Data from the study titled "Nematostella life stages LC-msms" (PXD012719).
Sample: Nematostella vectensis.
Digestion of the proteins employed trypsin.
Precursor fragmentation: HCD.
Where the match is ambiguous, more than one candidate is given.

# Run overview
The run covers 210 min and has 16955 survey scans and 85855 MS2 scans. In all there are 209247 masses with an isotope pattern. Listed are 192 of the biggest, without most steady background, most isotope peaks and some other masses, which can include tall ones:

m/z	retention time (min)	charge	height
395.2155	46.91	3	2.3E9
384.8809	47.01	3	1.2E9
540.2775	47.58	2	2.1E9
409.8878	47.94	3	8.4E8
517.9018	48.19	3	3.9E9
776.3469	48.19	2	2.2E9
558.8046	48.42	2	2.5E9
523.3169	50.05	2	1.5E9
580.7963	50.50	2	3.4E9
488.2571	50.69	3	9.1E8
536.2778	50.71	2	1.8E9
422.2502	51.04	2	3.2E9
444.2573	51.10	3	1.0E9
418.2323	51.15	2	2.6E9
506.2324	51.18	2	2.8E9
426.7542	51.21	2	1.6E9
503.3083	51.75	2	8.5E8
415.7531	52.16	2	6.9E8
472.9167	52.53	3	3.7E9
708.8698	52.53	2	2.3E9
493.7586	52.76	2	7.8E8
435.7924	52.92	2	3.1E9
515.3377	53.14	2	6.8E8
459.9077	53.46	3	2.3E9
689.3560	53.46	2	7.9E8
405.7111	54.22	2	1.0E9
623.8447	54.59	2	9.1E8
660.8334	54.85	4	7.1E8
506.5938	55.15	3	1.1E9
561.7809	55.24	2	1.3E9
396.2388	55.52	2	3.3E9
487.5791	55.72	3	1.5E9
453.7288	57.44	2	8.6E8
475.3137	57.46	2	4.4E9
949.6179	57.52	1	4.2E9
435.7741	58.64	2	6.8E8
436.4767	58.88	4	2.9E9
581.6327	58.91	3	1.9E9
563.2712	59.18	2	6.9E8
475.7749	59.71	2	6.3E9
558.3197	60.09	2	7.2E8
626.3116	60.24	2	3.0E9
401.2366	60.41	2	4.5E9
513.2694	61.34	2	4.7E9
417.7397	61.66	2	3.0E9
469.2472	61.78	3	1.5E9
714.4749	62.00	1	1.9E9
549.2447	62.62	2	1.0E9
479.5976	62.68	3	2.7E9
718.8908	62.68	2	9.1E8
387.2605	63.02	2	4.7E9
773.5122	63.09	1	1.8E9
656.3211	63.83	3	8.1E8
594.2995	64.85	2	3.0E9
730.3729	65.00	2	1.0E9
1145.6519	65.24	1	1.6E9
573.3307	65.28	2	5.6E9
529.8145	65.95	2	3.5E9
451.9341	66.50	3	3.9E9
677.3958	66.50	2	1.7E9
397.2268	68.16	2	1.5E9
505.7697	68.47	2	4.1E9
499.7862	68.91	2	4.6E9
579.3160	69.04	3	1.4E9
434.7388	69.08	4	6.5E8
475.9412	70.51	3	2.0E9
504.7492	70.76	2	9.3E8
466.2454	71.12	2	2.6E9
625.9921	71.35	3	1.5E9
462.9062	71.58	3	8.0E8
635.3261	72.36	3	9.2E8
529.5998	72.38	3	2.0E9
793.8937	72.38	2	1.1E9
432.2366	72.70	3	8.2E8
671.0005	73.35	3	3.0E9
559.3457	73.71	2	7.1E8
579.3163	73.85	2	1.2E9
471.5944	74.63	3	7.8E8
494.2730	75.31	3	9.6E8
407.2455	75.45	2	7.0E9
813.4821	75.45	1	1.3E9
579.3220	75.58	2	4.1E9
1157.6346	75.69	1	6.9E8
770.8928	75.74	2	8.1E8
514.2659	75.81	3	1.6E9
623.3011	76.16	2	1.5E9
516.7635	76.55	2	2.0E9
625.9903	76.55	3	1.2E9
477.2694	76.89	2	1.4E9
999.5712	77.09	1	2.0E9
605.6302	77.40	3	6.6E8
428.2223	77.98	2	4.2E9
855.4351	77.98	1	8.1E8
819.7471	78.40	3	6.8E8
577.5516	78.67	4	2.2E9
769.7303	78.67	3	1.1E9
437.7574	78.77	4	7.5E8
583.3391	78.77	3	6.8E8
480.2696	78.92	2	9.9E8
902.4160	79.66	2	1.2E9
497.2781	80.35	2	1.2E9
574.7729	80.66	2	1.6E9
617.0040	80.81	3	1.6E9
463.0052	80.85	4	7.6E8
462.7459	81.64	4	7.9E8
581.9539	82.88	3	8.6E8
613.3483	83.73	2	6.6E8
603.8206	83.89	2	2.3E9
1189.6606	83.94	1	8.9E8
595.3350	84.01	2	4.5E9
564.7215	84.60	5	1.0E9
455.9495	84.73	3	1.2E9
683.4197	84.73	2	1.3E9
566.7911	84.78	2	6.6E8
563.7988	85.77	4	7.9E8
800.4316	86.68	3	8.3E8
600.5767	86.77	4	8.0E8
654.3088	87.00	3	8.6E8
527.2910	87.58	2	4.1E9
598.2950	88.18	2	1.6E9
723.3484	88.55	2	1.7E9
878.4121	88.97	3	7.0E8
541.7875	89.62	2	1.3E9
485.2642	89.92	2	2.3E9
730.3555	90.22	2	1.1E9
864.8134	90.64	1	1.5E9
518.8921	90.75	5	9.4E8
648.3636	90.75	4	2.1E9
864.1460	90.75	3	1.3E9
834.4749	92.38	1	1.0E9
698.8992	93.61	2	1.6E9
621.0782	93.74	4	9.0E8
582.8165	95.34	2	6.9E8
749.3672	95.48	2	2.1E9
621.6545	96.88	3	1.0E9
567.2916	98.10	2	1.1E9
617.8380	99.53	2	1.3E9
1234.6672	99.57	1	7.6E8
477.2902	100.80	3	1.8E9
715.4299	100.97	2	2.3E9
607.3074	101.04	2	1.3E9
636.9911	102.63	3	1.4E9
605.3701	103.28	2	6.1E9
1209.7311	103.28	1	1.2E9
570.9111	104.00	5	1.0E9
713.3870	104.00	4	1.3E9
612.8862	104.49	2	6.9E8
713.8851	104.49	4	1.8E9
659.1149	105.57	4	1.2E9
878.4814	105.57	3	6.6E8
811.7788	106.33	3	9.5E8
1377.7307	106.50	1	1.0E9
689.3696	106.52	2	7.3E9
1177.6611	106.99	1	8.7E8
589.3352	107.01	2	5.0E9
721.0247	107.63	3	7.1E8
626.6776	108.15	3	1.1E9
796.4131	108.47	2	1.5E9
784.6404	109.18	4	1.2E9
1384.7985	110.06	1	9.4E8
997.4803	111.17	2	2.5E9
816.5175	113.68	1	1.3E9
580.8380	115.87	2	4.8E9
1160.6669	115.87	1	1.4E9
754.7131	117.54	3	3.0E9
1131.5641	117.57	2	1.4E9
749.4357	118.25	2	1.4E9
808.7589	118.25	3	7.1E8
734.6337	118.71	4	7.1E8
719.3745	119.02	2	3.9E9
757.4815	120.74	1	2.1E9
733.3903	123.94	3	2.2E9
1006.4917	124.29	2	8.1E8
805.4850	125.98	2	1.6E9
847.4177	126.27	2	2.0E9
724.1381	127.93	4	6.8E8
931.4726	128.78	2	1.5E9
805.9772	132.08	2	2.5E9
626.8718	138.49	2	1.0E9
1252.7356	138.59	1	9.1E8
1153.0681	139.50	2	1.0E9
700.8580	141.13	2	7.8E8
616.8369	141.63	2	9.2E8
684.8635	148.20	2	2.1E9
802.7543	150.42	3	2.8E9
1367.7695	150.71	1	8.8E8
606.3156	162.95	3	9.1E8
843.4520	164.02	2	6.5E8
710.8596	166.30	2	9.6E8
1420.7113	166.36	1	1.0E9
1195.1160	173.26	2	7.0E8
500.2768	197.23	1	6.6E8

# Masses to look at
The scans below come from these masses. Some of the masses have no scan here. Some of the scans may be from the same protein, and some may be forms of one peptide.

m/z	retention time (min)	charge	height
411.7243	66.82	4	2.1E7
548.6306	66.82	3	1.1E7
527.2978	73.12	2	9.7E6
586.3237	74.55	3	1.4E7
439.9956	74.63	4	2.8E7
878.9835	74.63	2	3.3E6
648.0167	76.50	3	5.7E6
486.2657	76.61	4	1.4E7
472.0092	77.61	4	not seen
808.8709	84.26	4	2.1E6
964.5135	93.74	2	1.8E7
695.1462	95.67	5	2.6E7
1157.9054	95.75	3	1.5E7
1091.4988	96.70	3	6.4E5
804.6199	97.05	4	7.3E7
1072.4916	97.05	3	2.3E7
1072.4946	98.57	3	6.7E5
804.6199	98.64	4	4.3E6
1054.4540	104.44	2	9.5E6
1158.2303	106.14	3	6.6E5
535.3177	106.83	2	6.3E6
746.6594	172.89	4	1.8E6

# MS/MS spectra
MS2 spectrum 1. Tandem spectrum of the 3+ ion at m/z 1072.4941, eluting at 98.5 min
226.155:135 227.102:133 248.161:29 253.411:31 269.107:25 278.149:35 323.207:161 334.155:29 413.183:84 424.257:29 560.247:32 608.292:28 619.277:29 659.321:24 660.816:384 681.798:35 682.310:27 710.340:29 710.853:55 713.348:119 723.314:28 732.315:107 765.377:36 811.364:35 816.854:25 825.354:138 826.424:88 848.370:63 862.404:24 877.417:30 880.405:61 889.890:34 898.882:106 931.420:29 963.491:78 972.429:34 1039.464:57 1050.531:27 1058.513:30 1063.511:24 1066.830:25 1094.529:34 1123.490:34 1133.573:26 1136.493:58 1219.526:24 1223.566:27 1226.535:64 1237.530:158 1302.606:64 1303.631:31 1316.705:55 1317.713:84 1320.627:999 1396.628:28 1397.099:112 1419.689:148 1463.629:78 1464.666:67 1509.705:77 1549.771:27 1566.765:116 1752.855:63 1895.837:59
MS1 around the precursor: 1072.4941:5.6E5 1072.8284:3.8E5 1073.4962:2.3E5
Explained peaks:
y_11 1320.627
y_11 2+ 660.816
internal PPK 323.207
b_12 1237.530
y_12 1419.689
b_15 2+ 825.354
internal PK 226.155
internal PE 227.102
y_6 713.348
y_13 1566.765
b_14 2+ 732.315
b_16 2+ 898.882
y_7 826.424
internal PEW 413.183
y_8 963.491
b_14 1463.629
y_11-H2O 1302.606
y_14 1752.855
b_8 880.405
b_17 1895.837
b_7 765.377
b_3-H2O 278.149
b_11 1123.490
y_9 1094.529
b_16-H2O 2+ 889.890
internal PEWF 560.247
b_12 2+ 619.277
internal WF 334.155
b_4 424.257
y_12 2+ 710.340
y_2 248.161
y_24 2+ 1396.628
y_5-H2O 608.292
b_14-H2O 2+ 723.314
y_10 1223.566
internal MH 269.107
b_15-NH3 2+ 816.854
precursor-NH3 3+ 1066.830
internal PEWFV 659.321
b_12-H2O 1219.526
b_8-H2O 862.404
Ranked matches:
1. TPPKPEDDGGENPEWFVPEMHLSNYTTK (99%)
Source protein: Uncharacterized protein (NEMVEDRAFT_v1g60452, A7T4G1)

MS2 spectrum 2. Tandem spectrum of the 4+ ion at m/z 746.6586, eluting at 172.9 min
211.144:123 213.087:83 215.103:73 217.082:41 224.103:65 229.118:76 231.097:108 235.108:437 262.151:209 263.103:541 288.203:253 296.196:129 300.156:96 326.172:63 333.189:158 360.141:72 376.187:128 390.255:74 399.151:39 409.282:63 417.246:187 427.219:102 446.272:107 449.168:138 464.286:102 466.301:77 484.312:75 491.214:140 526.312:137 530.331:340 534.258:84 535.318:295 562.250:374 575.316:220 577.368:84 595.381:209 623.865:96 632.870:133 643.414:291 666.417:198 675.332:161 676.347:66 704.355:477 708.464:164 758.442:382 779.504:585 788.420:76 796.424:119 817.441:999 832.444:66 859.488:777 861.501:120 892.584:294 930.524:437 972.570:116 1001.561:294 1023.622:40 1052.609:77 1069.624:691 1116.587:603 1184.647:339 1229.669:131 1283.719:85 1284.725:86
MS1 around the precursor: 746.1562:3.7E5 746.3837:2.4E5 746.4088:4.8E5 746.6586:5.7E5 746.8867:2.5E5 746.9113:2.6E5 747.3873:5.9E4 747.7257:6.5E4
Explained peaks:
y_7 859.488
y_9 1069.624
b_8 779.504
y_6 758.442
y_4 530.331
y_10 1184.647
y_9 2+ 535.318
b_9 892.584
y_5 643.414
y_2 288.203
b_6 595.381
y_3 417.246
b_7 708.464
y_9-H2O 2+ 526.312
internal PVV 296.196
b_2 211.144
y_8 972.570
internal TE 231.097
internal DPLT 427.219
y_11 13C 1284.725
y_11 1283.719
b_6-H2O 577.368
internal DP 213.087
y_9-NH3 1052.609
internal DI 229.118
internal VD 215.103
internal TEE 360.141
b_4 409.282
internal DPL 326.172
internal ES 217.082
b_10 1023.622
Ranked matches:
1. IPVVSVIAIMGTTEESAVDPLTDILELR at M+2 (99%)
Source protein: Uncharacterized protein (NEMVEDRAFT_v1g60452, A7T4G1)

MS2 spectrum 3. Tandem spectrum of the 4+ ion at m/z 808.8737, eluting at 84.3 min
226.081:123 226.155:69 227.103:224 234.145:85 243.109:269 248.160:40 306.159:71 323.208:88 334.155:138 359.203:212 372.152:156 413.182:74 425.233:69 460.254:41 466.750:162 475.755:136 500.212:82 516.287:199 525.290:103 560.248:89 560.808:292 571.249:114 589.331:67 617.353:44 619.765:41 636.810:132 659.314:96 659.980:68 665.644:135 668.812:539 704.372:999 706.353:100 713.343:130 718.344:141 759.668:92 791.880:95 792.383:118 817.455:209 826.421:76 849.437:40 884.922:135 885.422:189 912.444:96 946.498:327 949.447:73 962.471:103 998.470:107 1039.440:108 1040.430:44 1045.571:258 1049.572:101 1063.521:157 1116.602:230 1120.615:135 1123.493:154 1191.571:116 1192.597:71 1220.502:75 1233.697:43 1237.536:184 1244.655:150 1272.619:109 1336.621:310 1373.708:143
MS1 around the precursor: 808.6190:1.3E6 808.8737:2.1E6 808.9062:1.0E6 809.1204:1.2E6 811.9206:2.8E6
Explained peaks:
y_11 2+ 668.812
y_11 1336.621
y_14 2+ 13C 885.422
b_12 1237.536
b_11 1123.493
y_12 2+ 718.344
y_16 3+ 665.644
y_14 2+ 884.922
y_11-CH4SO 2+ 636.810
y_6 713.343
y_13 2+ 13C 792.383
y_11-CH4SO 1272.619
internal PEWFV 659.314
y_13 2+ 791.880
internal PEWF 560.248
internal PPK 323.208
y_7 826.421
b_12-NH3 1220.502
internal PEW 413.182
y_15 2+ 949.447
y_2 248.160
Ranked matches:
1. TPPKPEDDGGENPEWFVPEM[Oxidation]HLSNYTTK at M+1 (90%)
Source protein: Uncharacterized protein (NEMVEDRAFT_v1g60452, A7T4G1)

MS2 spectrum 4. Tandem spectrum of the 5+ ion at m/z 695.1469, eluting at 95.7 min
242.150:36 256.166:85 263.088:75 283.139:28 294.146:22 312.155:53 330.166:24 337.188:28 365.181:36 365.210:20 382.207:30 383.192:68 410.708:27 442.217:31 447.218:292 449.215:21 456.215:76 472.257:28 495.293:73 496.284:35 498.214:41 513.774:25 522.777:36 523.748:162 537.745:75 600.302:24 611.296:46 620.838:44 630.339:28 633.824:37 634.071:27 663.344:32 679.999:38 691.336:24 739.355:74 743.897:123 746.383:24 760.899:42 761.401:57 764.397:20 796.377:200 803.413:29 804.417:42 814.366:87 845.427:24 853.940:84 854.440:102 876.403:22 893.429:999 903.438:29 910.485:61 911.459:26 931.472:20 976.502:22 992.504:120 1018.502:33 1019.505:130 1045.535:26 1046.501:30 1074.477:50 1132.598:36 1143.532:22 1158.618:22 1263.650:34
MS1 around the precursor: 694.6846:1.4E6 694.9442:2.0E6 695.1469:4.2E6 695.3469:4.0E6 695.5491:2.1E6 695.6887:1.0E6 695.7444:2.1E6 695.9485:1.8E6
Explained peaks:
y_8 893.429
y_8 2+ 447.218
y_7 796.377
b_14-H2O 2+ 743.897
y_6 739.355
b_5-H2O 495.293
b_4-NH3 383.192
b_3-NH3 312.155
y_4 611.296
y_3 498.214
b_2 242.150
b_10-H2O 2+ 522.777
internal PHVDTI 663.344
b_4-H2O 382.207
internal PGGA 283.139
b_12-NH3 2+ 630.339
b_9-H2O 2+ 472.257
b_25 3+ 911.459
b_10-NH3 1045.535
internal DTI 330.166
y_8-NH3 876.403
b_11-NH3 1158.618
internal PHVD 449.215
b_7-H2O 2+ 365.210
Ranked matches:
1. QLSAIPHVDTITIDPHKSGFC[Carbamidomethyl]PYPGGAIC[Carbamidomethyl]YR at M+1 (60%)
Source protein: Uncharacterized protein (NEMVEDRAFT_v1g60452, A7T4G1), if the peptide is right

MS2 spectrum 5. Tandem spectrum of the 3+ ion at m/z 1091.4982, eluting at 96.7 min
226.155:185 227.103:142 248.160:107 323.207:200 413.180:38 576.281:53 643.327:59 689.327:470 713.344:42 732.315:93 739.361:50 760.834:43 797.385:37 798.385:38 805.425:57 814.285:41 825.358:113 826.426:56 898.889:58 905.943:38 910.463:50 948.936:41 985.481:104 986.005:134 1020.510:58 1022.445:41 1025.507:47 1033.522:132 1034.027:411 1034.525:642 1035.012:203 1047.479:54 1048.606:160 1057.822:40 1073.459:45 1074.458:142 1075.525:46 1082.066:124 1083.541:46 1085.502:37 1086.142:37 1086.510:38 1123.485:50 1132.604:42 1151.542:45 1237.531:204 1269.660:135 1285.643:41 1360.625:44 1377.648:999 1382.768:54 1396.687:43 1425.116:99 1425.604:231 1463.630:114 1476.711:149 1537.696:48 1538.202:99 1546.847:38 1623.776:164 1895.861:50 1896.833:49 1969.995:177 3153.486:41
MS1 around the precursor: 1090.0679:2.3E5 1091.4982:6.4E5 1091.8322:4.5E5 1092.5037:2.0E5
Explained peaks:
y_11 1377.648
y_11 2+ 689.327
b_12 1237.531
internal PPK 323.207
internal PK 226.155
y_13 1623.776
y_12 1476.711
internal PE 227.103
b_14 1463.630
b_15 2+ 825.358
y_2 248.160
y_26 2+ 13C 1538.202
y_24 2+ 1425.116
b_14 2+ 732.315
y_8 1020.510
b_16 2+ 898.889
y_7 826.426
y_9 2+ 576.281
b_11 1123.485
b_17 1895.861
y_26 2+ 1537.696
y_9 1151.542
y_11-NH3 1360.625
y_6 713.344
y_27 3+ 1057.822
internal PEW 413.180
precursor-H2O 3+ 1085.502
Ranked matches:
1. TPPKPEDDGGENPEWFVPEMH[Carbamidomethyl]LSNYTTK (40%)
Source protein: Uncharacterized protein (NEMVEDRAFT_v1g60452, A7T4G1), if the peptide is right

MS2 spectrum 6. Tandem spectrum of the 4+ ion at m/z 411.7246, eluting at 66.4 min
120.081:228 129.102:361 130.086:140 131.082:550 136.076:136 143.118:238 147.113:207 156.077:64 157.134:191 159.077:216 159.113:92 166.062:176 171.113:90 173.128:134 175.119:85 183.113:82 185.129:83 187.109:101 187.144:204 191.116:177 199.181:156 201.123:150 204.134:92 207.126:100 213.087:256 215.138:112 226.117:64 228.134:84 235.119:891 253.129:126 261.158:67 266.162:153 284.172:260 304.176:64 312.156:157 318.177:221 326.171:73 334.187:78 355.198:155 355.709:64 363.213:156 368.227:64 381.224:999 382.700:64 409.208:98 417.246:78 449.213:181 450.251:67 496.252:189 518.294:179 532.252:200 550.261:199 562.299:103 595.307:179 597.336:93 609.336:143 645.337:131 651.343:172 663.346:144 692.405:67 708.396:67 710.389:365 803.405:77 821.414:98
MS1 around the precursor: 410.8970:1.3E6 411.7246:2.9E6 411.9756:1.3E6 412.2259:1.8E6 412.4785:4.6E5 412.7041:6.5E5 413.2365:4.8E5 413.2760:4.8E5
Explained peaks:
y_3 381.224
a_2 131.082
y_6 710.389
y_1-H2O 129.102
y_2 284.172
b_2 159.077
y_1 147.113
internal PHVDT 550.261
y_4 496.252
internal PHVD 449.213
y_3 2+ 191.116
y_3-H2O 363.213
y_2-H2O 266.162
internal PHVDTI 663.346
y_5 609.336
y_1-NH3 130.086
b_8 821.414
internal PHV 334.187
b_8-H2O 803.405
internal IDP 326.171
Ranked matches:
1. SAIPHVDTITIDPHK (99%)
Source protein: Uncharacterized protein (NEMVEDRAFT_v1g60452, A7T4G1)

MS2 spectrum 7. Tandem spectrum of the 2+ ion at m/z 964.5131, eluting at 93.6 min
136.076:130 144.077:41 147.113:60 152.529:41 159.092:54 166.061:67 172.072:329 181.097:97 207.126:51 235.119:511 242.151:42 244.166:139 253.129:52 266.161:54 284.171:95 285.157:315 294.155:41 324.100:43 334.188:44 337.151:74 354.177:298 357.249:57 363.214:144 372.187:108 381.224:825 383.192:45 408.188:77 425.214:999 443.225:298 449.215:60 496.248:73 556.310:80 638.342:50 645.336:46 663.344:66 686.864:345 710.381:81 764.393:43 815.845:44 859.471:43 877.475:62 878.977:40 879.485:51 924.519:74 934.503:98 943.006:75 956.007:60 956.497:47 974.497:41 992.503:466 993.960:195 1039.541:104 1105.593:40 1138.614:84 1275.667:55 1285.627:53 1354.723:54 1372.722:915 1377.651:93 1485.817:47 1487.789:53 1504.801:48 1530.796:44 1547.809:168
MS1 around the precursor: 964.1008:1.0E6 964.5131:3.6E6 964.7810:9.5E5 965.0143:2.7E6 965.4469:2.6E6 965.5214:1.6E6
Compared with scan 6, this peptide measures about 284.14 Da heavier. Shared peaks include scan 6's y_1, y_2, y_3, y_4 and y_6. Shifted by that mass: scan 6's b_2 to 443.225 (b_4 here).
Explained peaks:
b_4-H2O 425.214
y_12 1372.722
y_3 381.224
internal PH 235.119
y_12 2+ 686.864
b_1 172.072
b_2 285.157
b_4 443.225
b_3-H2O 354.177
b_14 1547.809
y_3-H2O 363.214
b_3 372.187
y_9 1039.541
y_2 284.171
y_10 1138.614
y_6 710.381
b_5 556.310
y_8 924.519
y_4 496.248
internal PHVDTI 663.344
internal PHVD 449.215
precursor-NH3 2+ 956.007
y_1 147.113
y_11 1275.667
y_12-H2O 1354.723
y_2-H2O 266.161
y_16 2+ 13C 879.485
internal PH-CO 207.126
y_11 2+ 638.342
y_13 1485.817
internal PHV 334.188
b_14-NH3 1530.796
a_1 144.077
y_16 2+ 878.977
Ranked matches:
1. [Carbamyl]-QLSAIPHVDTITIDPHK (90%)
Source protein: Uncharacterized protein (NEMVEDRAFT_v1g60452, A7T4G1)

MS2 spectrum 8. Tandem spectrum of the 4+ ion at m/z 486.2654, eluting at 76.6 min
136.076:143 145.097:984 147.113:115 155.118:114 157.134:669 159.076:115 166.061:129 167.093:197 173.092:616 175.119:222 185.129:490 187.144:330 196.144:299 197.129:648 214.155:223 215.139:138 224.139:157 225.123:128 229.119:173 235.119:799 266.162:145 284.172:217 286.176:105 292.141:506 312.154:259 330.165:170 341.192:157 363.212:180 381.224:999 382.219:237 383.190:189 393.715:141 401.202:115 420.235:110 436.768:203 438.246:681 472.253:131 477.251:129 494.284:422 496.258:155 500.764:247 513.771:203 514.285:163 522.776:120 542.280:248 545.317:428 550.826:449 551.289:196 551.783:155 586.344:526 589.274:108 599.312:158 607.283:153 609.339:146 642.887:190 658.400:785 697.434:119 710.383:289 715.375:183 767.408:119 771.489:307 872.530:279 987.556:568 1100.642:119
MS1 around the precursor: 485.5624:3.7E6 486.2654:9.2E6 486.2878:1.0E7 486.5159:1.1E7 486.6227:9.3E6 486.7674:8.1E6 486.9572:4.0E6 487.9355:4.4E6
Explained peaks:
y_3 381.224
y_6 710.383
b_3-NH3 312.154
b_9-H2O 2+ 500.764
a_2 214.155
y_2 284.172
b_10-H2O 2+ 551.289
b_4-NH3 383.190
y_12 2+ 715.375
y_3-H2O 363.212
internal DTI 330.165
b_16 3+ 599.312
b_2-H2O 224.139
b_10-NH3 2+ 551.783
y_4 496.258
internal PH[Carbamidomethyl]VDT 607.283
y_5 609.339
y_2-H2O 266.162
b_7-H2O 2+ 393.715
y_12 3+ 477.251
b_2-NH3 225.123
y_1 147.113
Ranked matches:
1. QLSAIPH[Carbamidomethyl]VDTITIDPHK (35%)
Source protein: Uncharacterized protein (NEMVEDRAFT_v1g60452, A7T4G1), if the peptide is right

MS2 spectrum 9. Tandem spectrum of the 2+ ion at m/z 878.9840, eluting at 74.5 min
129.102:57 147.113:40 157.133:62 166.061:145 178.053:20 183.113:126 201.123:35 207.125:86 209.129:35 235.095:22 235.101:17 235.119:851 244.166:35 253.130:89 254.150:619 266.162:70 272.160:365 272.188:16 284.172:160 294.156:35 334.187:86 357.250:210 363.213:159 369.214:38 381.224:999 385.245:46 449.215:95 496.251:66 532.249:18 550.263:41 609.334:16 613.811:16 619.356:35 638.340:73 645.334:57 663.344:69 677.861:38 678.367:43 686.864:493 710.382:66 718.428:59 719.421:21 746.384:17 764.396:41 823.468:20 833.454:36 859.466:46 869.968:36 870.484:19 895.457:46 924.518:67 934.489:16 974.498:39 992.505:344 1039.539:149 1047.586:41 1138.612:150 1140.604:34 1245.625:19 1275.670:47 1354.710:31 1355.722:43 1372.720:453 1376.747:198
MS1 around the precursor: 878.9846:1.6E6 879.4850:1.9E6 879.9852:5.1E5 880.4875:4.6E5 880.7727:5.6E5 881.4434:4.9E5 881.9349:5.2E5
Compared with scan 6, the neutral mass is about 113.08 Da heavier. Recurring here: that scan's y_1, y_2, y_3, y_4, y_5 and y_6. Shifted by that mass: that scan's b_2 to 272.160 (b_3 here).
Explained peaks:
y_3 381.224
internal PH 235.119
b_3-H2O 254.150
y_12 2+ 686.864
y_12 1372.720
b_3 272.160
a_4 357.250
b_13 1376.747
y_2 284.172
y_3-H2O 363.213
y_10 1138.612
y_9 1039.539
b_2-H2O 183.113
internal PHVD 449.215
internal PH-CO 207.125
internal PHV 334.187
y_11 2+ 638.340
y_2-H2O 266.162
internal PHVDTI 663.344
y_8 924.518
y_6 710.382
y_4 496.251
b_7 718.428
y_1-H2O 129.102
y_11 1275.670
b_4 385.245
y_12-H2O 13C 1355.722
y_12-H2O 2+ 13C 678.367
b_10 1047.586
internal PHVDT 550.263
y_1 147.113
y_12-H2O 2+ 677.861
internal SAIP 369.214
b_8 833.454
b_2 201.123
b_6 619.356
a_3 244.166
y_12-H2O 1354.710
y_7 823.468
y_5 609.334
Ranked matches:
1. LSAIPHVDTITIDPHK (99%)
Source protein: Uncharacterized protein (NEMVEDRAFT_v1g60452, A7T4G1)

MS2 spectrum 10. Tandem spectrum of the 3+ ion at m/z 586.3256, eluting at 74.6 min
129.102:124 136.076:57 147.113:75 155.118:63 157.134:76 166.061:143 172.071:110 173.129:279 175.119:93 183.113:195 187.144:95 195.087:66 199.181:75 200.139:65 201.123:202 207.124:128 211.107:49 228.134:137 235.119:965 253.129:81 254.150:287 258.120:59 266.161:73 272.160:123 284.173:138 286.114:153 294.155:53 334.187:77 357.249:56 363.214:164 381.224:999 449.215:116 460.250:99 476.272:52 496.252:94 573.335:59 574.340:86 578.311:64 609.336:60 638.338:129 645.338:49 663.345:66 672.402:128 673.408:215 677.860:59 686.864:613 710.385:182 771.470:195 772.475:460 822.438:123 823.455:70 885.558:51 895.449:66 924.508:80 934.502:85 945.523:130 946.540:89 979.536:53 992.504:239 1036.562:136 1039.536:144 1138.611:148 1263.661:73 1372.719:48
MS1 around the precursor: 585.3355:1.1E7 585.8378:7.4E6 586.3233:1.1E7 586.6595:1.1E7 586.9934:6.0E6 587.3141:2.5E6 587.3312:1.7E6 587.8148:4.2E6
Same neutral mass as scan 9, in a different charge state and at about the same time. The peaks in common include that scan's y_5, y_6, y_8, y_9, y_10, y_11 2+, y_12 and y_12 2+.
Explained peaks:
y_3 381.224
internal PH 235.119
y_12 2+ 686.864
b_3-H2O 254.150
a_2 173.129
b_2 201.123
b_2-H2O 183.113
y_6 710.385
y_3-H2O 363.214
y_10 1138.611
y_9 1039.536
y_2 284.173
y_11 2+ 638.338
internal PH-CO 207.124
y_1-H2O 129.102
b_3 272.160
y_15 2+ 822.438
internal PHVD 449.215
y_4 496.252
b_9 934.502
y_8 924.508
internal PHV 334.187
y_1 147.113
y_2-H2O 266.161
internal PHVDTI 663.345
y_5 609.336
y_12-H2O 2+ 677.860
y_12 1372.719
Ranked matches:
1. LSAIPHVDTITIDPHK (99%)
Source protein: Uncharacterized protein (NEMVEDRAFT_v1g60452, A7T4G1)

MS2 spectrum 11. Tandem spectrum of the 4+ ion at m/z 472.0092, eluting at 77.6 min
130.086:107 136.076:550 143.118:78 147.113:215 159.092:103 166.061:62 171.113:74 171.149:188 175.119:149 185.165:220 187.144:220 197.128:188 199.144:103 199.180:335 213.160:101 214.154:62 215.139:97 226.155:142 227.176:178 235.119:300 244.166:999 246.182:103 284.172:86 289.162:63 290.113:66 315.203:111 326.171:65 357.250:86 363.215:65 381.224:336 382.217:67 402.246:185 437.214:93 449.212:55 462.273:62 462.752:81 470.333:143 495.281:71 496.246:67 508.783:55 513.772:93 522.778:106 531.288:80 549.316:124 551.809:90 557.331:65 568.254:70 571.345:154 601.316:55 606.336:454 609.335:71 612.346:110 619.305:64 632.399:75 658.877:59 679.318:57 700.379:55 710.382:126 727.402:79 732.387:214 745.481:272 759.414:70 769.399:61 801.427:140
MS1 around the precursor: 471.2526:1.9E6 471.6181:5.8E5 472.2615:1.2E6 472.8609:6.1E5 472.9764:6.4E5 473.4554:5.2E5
Relative to scan 7, this peptide measures about 43.00 Da lighter. Recurring here: that scan's y_1, y_2, y_3, y_4 and y_6.
Explained peaks:
y_3 381.224
y_1 147.113
b_15 2+ 801.427
y_6 710.382
y_1-NH3 130.086
b_10-H2O 2+ 522.778
y_2 284.172
y_5 609.335
y_4 496.246
y_3-H2O 363.215
a_2 214.154
Ranked matches:
1. QLSAIPHVDTITIDPHK (90%)
Source protein: Uncharacterized protein (NEMVEDRAFT_v1g60452, A7T4G1)

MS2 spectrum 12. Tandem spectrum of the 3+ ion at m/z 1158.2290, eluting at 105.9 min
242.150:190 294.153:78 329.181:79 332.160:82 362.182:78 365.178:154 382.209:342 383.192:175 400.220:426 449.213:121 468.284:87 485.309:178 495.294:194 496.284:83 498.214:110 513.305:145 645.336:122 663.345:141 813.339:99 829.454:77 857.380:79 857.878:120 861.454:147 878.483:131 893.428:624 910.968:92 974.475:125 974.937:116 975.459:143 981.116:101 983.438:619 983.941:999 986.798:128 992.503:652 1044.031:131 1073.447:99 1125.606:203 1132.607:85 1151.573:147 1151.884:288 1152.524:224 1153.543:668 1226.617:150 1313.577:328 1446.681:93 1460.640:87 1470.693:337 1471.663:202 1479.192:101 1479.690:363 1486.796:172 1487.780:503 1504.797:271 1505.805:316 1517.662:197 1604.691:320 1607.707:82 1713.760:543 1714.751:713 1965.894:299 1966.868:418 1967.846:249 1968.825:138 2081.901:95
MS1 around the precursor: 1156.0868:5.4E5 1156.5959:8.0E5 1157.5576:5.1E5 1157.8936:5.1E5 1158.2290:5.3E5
Explained peaks:
y_17 2+ 983.941
y_10 1153.543
y_8 893.428
b_14-NH3 1487.780
b_4 400.220
y_26 2+ 1479.690
b_4-H2O 382.209
y_26-H2O 2+ 1470.693
y_11 1313.577
y_14 1604.691
b_14 13C 1505.805
precursor-NH3 3+ 1151.884
b_14 1504.797
y_13 1517.662
b_5-H2O 495.294
b_2 242.150
a_5 485.309
b_4-NH3 383.192
b_14-H2O 1486.796
b_16-NH3 2+ 861.454
precursor-H2O 3+ 1151.573
b_5 513.305
internal PHVDTI 663.345
internal PHVD 449.213
y_17-H2O 2+ 974.937
y_3 498.214
y_18 2081.901
y_12 1460.640
b_3 329.181
b_8-NH3 829.454
Ranked matches:
1. QLSAIPHVDTITIDPHKSGFC[Carbamidomethyl]PYPGGAIC[Carbamidomethyl]YR at M+2 (90%)
Source protein: Uncharacterized protein (NEMVEDRAFT_v1g60452, A7T4G1)

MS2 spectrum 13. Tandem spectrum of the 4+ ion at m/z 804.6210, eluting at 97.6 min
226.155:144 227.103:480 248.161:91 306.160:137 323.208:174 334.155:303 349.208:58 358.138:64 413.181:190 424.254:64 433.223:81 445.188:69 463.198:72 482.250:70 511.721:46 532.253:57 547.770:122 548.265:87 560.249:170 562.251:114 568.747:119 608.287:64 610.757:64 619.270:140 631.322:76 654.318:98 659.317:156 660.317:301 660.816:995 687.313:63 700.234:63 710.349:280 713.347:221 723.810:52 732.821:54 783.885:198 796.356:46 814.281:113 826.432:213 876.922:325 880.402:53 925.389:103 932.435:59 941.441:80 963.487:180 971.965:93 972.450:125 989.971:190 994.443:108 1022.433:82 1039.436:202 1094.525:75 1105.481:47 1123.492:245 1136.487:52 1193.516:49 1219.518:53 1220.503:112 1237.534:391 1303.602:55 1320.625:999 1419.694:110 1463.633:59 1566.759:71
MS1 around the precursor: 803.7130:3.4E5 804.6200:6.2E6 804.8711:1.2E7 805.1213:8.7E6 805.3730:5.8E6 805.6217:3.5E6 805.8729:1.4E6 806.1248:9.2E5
Same neutral mass as scan 1, in a different charge state. Recurring here: scan 1's y_7, y_8, y_9, y_11, y_11 2+, y_12, y_12 2+ and y_13.
Explained peaks:
y_11 1320.625
y_11 2+ 660.816
internal PE 227.103
b_12 1237.534
y_14 2+ 876.922
internal WF 334.155
y_16 3+ 660.317
y_12 2+ 710.349
b_11 1123.492
y_6 713.347
y_7 826.432
y_13 2+ 783.885
internal PEW 413.181
y_16 2+ 989.971
y_8 963.487
internal PPK 323.208
internal PEWF 560.249
internal PEWFV 659.317
internal PK 226.155
b_12 2+ 619.270
internal WF-CO 306.160
y_9 2+ 547.770
b_11 2+ 562.251
b_12-NH3 1220.503
y_12 1419.694
b_10 994.443
y_2 248.161
internal WFV 433.223
y_15 2+ 941.441
y_9 1094.525
internal EWF 463.198
y_13 1566.759
y_8 2+ 482.250
internal EWF-H2O 445.188
internal PEMHL 608.287
internal GGEN 358.138
b_4 424.254
b_12-NH3 2+ 610.757
y_15-H2O 2+ 932.435
b_14 1463.633
y_3 349.208
y_11-NH3 1303.602
b_8 880.402
b_12-H2O 1219.518
b_14-NH3 2+ 723.810
b_11-H2O 1105.481
Ranked matches:
1. TPPKPEDDGGENPEWFVPEMHLSNYTTK (99%)
Source protein: Uncharacterized protein (NEMVEDRAFT_v1g60452, A7T4G1)

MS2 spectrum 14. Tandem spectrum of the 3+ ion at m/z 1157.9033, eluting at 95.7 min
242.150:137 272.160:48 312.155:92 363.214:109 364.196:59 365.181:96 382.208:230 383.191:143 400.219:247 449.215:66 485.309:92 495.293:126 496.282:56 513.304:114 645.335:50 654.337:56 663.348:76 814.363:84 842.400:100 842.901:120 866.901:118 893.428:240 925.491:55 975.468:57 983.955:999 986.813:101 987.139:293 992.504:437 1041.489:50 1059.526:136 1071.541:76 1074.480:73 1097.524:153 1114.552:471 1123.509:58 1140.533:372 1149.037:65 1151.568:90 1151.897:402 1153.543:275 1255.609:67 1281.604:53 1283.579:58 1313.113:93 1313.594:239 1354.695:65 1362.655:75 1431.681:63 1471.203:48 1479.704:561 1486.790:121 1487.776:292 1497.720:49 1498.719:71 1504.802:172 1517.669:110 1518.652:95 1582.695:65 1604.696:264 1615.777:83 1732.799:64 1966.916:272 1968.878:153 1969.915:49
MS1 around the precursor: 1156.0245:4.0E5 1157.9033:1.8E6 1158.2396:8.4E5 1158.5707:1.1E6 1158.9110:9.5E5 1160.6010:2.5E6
Explained peaks:
y_17 2+ 983.955
y_26 2+ 1479.704
precursor-NH3 3+ 1151.897
b_14-NH3 1487.776
y_10 1153.543
y_17 1966.916
y_14 1604.696
b_4 400.219
y_8 893.428
y_11 1313.594
b_4-H2O 382.208
b_14 1504.802
b_4-NH3 383.191
b_2 242.150
b_5-H2O 495.293
b_14-H2O 1486.790
y_15 2+ 866.901
b_5 513.304
y_13 1517.669
internal PHK 363.214
y_23 2+ 1313.113
a_5 485.309
b_3-NH3 312.155
precursor-H2O 3+ 1151.568
internal PHVDTI 663.348
y_24 2+ 1362.655
y_22 2+ 1255.609
internal PHVD 449.215
y_15 1732.799
b_5-NH3 496.282
internal PHKSGF 654.337
b_17-NH3 2+ 925.491
internal LSA 272.160
y_26-NH3 2+ 1471.203
Ranked matches:
1. QLSAIPHVDTITIDPHKSGFC[Carbamidomethyl]PYPGGAIC[Carbamidomethyl]YR at M+1 (90%)
Source protein: Uncharacterized protein (NEMVEDRAFT_v1g60452, A7T4G1)

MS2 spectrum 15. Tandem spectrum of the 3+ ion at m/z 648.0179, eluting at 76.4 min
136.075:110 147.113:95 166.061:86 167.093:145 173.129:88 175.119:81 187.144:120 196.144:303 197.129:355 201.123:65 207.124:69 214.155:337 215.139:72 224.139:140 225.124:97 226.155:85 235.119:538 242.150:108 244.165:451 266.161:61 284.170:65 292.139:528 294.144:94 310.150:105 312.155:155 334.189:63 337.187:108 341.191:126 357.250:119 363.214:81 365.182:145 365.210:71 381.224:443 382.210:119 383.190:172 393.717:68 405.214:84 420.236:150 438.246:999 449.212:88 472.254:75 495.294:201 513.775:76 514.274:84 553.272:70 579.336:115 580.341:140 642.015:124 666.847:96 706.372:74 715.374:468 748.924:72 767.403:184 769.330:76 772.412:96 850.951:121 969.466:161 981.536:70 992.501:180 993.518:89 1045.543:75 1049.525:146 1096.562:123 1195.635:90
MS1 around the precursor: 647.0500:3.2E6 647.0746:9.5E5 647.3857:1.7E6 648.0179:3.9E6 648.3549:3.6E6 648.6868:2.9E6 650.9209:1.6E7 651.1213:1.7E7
Relative to scan 11, the neutral mass is about 57.02 Da heavier. Recurring here: that scan's y_1. Shifted by that mass: that scan's y_2 to 341.191, y_3 to 438.246, y_4 to 553.272, y_6 to 767.403.
Explained peaks:
y_3 438.246
internal PH 235.119
internal PH[Carbamidomethyl] 292.139
y_12 2+ 715.374
internal TI-H2O 197.129
a_2 214.155
b_5-H2O 495.294
y_6 767.403
b_4-NH3 383.190
b_3-NH3 312.155
y_3-H2O 420.236
b_2-H2O 224.139
y_2 341.191
precursor-H2O 3+ 642.015
y_9 1096.562
y_15 2+ 850.951
internal TI-CO 187.144
b_4-H2O 382.210
b_2 242.150
b_2-NH3 225.124
y_11 2+ 666.847
y_1 147.113
y_10 1195.635
internal PHVD 449.212
internal LS-CO 173.129
b_9-H2O 2+ 472.254
y_12-H2O 2+ 706.372
internal TI 215.139
y_8 981.536
y_4 553.272
internal PH-CO 207.124
internal LS 201.123
internal PHV 334.189
Ranked matches:
1. QLSAIPHVDTITIDPH[Carbamidomethyl]K (55%)
2. QLSAIPHVDTITID[Carbamidomethyl]PHK (15%)
The fragments leave the site open.
Source protein: Uncharacterized protein (NEMVEDRAFT_v1g60452, A7T4G1), if the peptide is right

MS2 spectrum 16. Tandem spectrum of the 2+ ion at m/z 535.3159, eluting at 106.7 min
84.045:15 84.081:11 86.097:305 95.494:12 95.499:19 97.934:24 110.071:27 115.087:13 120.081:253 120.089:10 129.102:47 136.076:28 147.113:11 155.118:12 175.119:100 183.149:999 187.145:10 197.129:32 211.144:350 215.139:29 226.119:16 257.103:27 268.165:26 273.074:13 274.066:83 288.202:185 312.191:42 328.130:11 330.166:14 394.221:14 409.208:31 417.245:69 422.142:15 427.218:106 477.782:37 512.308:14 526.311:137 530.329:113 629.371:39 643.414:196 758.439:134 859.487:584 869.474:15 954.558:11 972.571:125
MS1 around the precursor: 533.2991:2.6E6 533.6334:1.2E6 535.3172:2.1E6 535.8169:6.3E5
Explained peaks:
a_2 183.149
y_7 859.487
b_2 211.144
L/I immonium 86.097
y_5 643.414
y_2 288.202
precursor-H2O 2+ 526.311
y_6 758.439
y_8 972.571
y_4 530.329
b_4 427.218
y_1 175.119
y_3 417.245
b_3 312.191
y_8-H2O 2+ 477.782
internal LT-H2O 197.129
b_4-H2O 409.208
internal LT 215.139
E-H2O immonium 84.045
internal LTD 330.166
y_8-H2O 954.558
internal LT-CO 187.145
Ranked matches:
1. PLTDILELR (99%)
Source protein: Uncharacterized protein (NEMVEDRAFT_v1g60452, A7T4G1)

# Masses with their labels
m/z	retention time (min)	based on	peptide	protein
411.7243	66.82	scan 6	SAIPHVDTITIDPHK	Uncharacterized protein (A7T4G1)
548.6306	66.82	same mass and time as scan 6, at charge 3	SAIPHVDTITIDPHK	Uncharacterized protein (A7T4G1)
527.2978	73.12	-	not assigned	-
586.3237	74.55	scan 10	LSAIPHVDTITIDPHK	Uncharacterized protein (A7T4G1)
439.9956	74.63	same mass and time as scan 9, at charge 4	LSAIPHVDTITIDPHK	Uncharacterized protein (A7T4G1)
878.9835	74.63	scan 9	LSAIPHVDTITIDPHK	Uncharacterized protein (A7T4G1)
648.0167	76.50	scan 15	QLSAIPHVDTITIDPH[Carbamidomethyl]K (uncertain)	Uncharacterized protein (A7T4G1), if the peptide is right
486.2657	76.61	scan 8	QLSAIPH[Carbamidomethyl]VDTITIDPHK (only a guess)	Uncharacterized protein (A7T4G1), if the peptide is right
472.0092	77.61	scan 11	QLSAIPHVDTITIDPHK	Uncharacterized protein (A7T4G1)
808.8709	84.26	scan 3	TPPKPEDDGGENPEWFVPEM[Oxidation]HLSNYTTK at M+1	Uncharacterized protein (A7T4G1)
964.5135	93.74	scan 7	[Carbamyl]-QLSAIPHVDTITIDPHK	Uncharacterized protein (A7T4G1)
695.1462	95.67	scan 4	QLSAIPHVDTITIDPHKSGFC[Carbamidomethyl]PYPGGAIC[Carbamidomethyl]YR at M+1 (uncertain)	Uncharacterized protein (A7T4G1), if the peptide is right
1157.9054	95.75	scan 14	QLSAIPHVDTITIDPHKSGFC[Carbamidomethyl]PYPGGAIC[Carbamidomethyl]YR at M+1	Uncharacterized protein (A7T4G1)
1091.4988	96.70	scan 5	TPPKPEDDGGENPEWFVPEMH[Carbamidomethyl]LSNYTTK (only a guess)	Uncharacterized protein (A7T4G1), if the peptide is right
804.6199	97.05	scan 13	TPPKPEDDGGENPEWFVPEMHLSNYTTK	Uncharacterized protein (A7T4G1)
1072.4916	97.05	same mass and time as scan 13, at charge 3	TPPKPEDDGGENPEWFVPEMHLSNYTTK	Uncharacterized protein (A7T4G1)
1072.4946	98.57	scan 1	TPPKPEDDGGENPEWFVPEMHLSNYTTK	Uncharacterized protein (A7T4G1)
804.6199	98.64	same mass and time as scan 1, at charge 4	TPPKPEDDGGENPEWFVPEMHLSNYTTK	Uncharacterized protein (A7T4G1)
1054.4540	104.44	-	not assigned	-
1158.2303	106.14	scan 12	QLSAIPHVDTITIDPHKSGFC[Carbamidomethyl]PYPGGAIC[Carbamidomethyl]YR at M+2	Uncharacterized protein (A7T4G1)
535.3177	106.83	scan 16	PLTDILELR	Uncharacterized protein (A7T4G1)
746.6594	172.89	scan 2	IPVVSVIAIMGTTEESAVDPLTDILELR at M+2	Uncharacterized protein (A7T4G1)

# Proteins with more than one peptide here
- Scans 1, 2, 3, 6, 7, 9, 10, 11, 12, 13, 14 and 16: 7 peptides of Uncharacterized protein (NEMVEDRAFT_v1g60452, A7T4G1). These scans cover residues 330-357 and 385-443 of its 592 residues. Scans 4, 5, 8 and 15 may belong here too.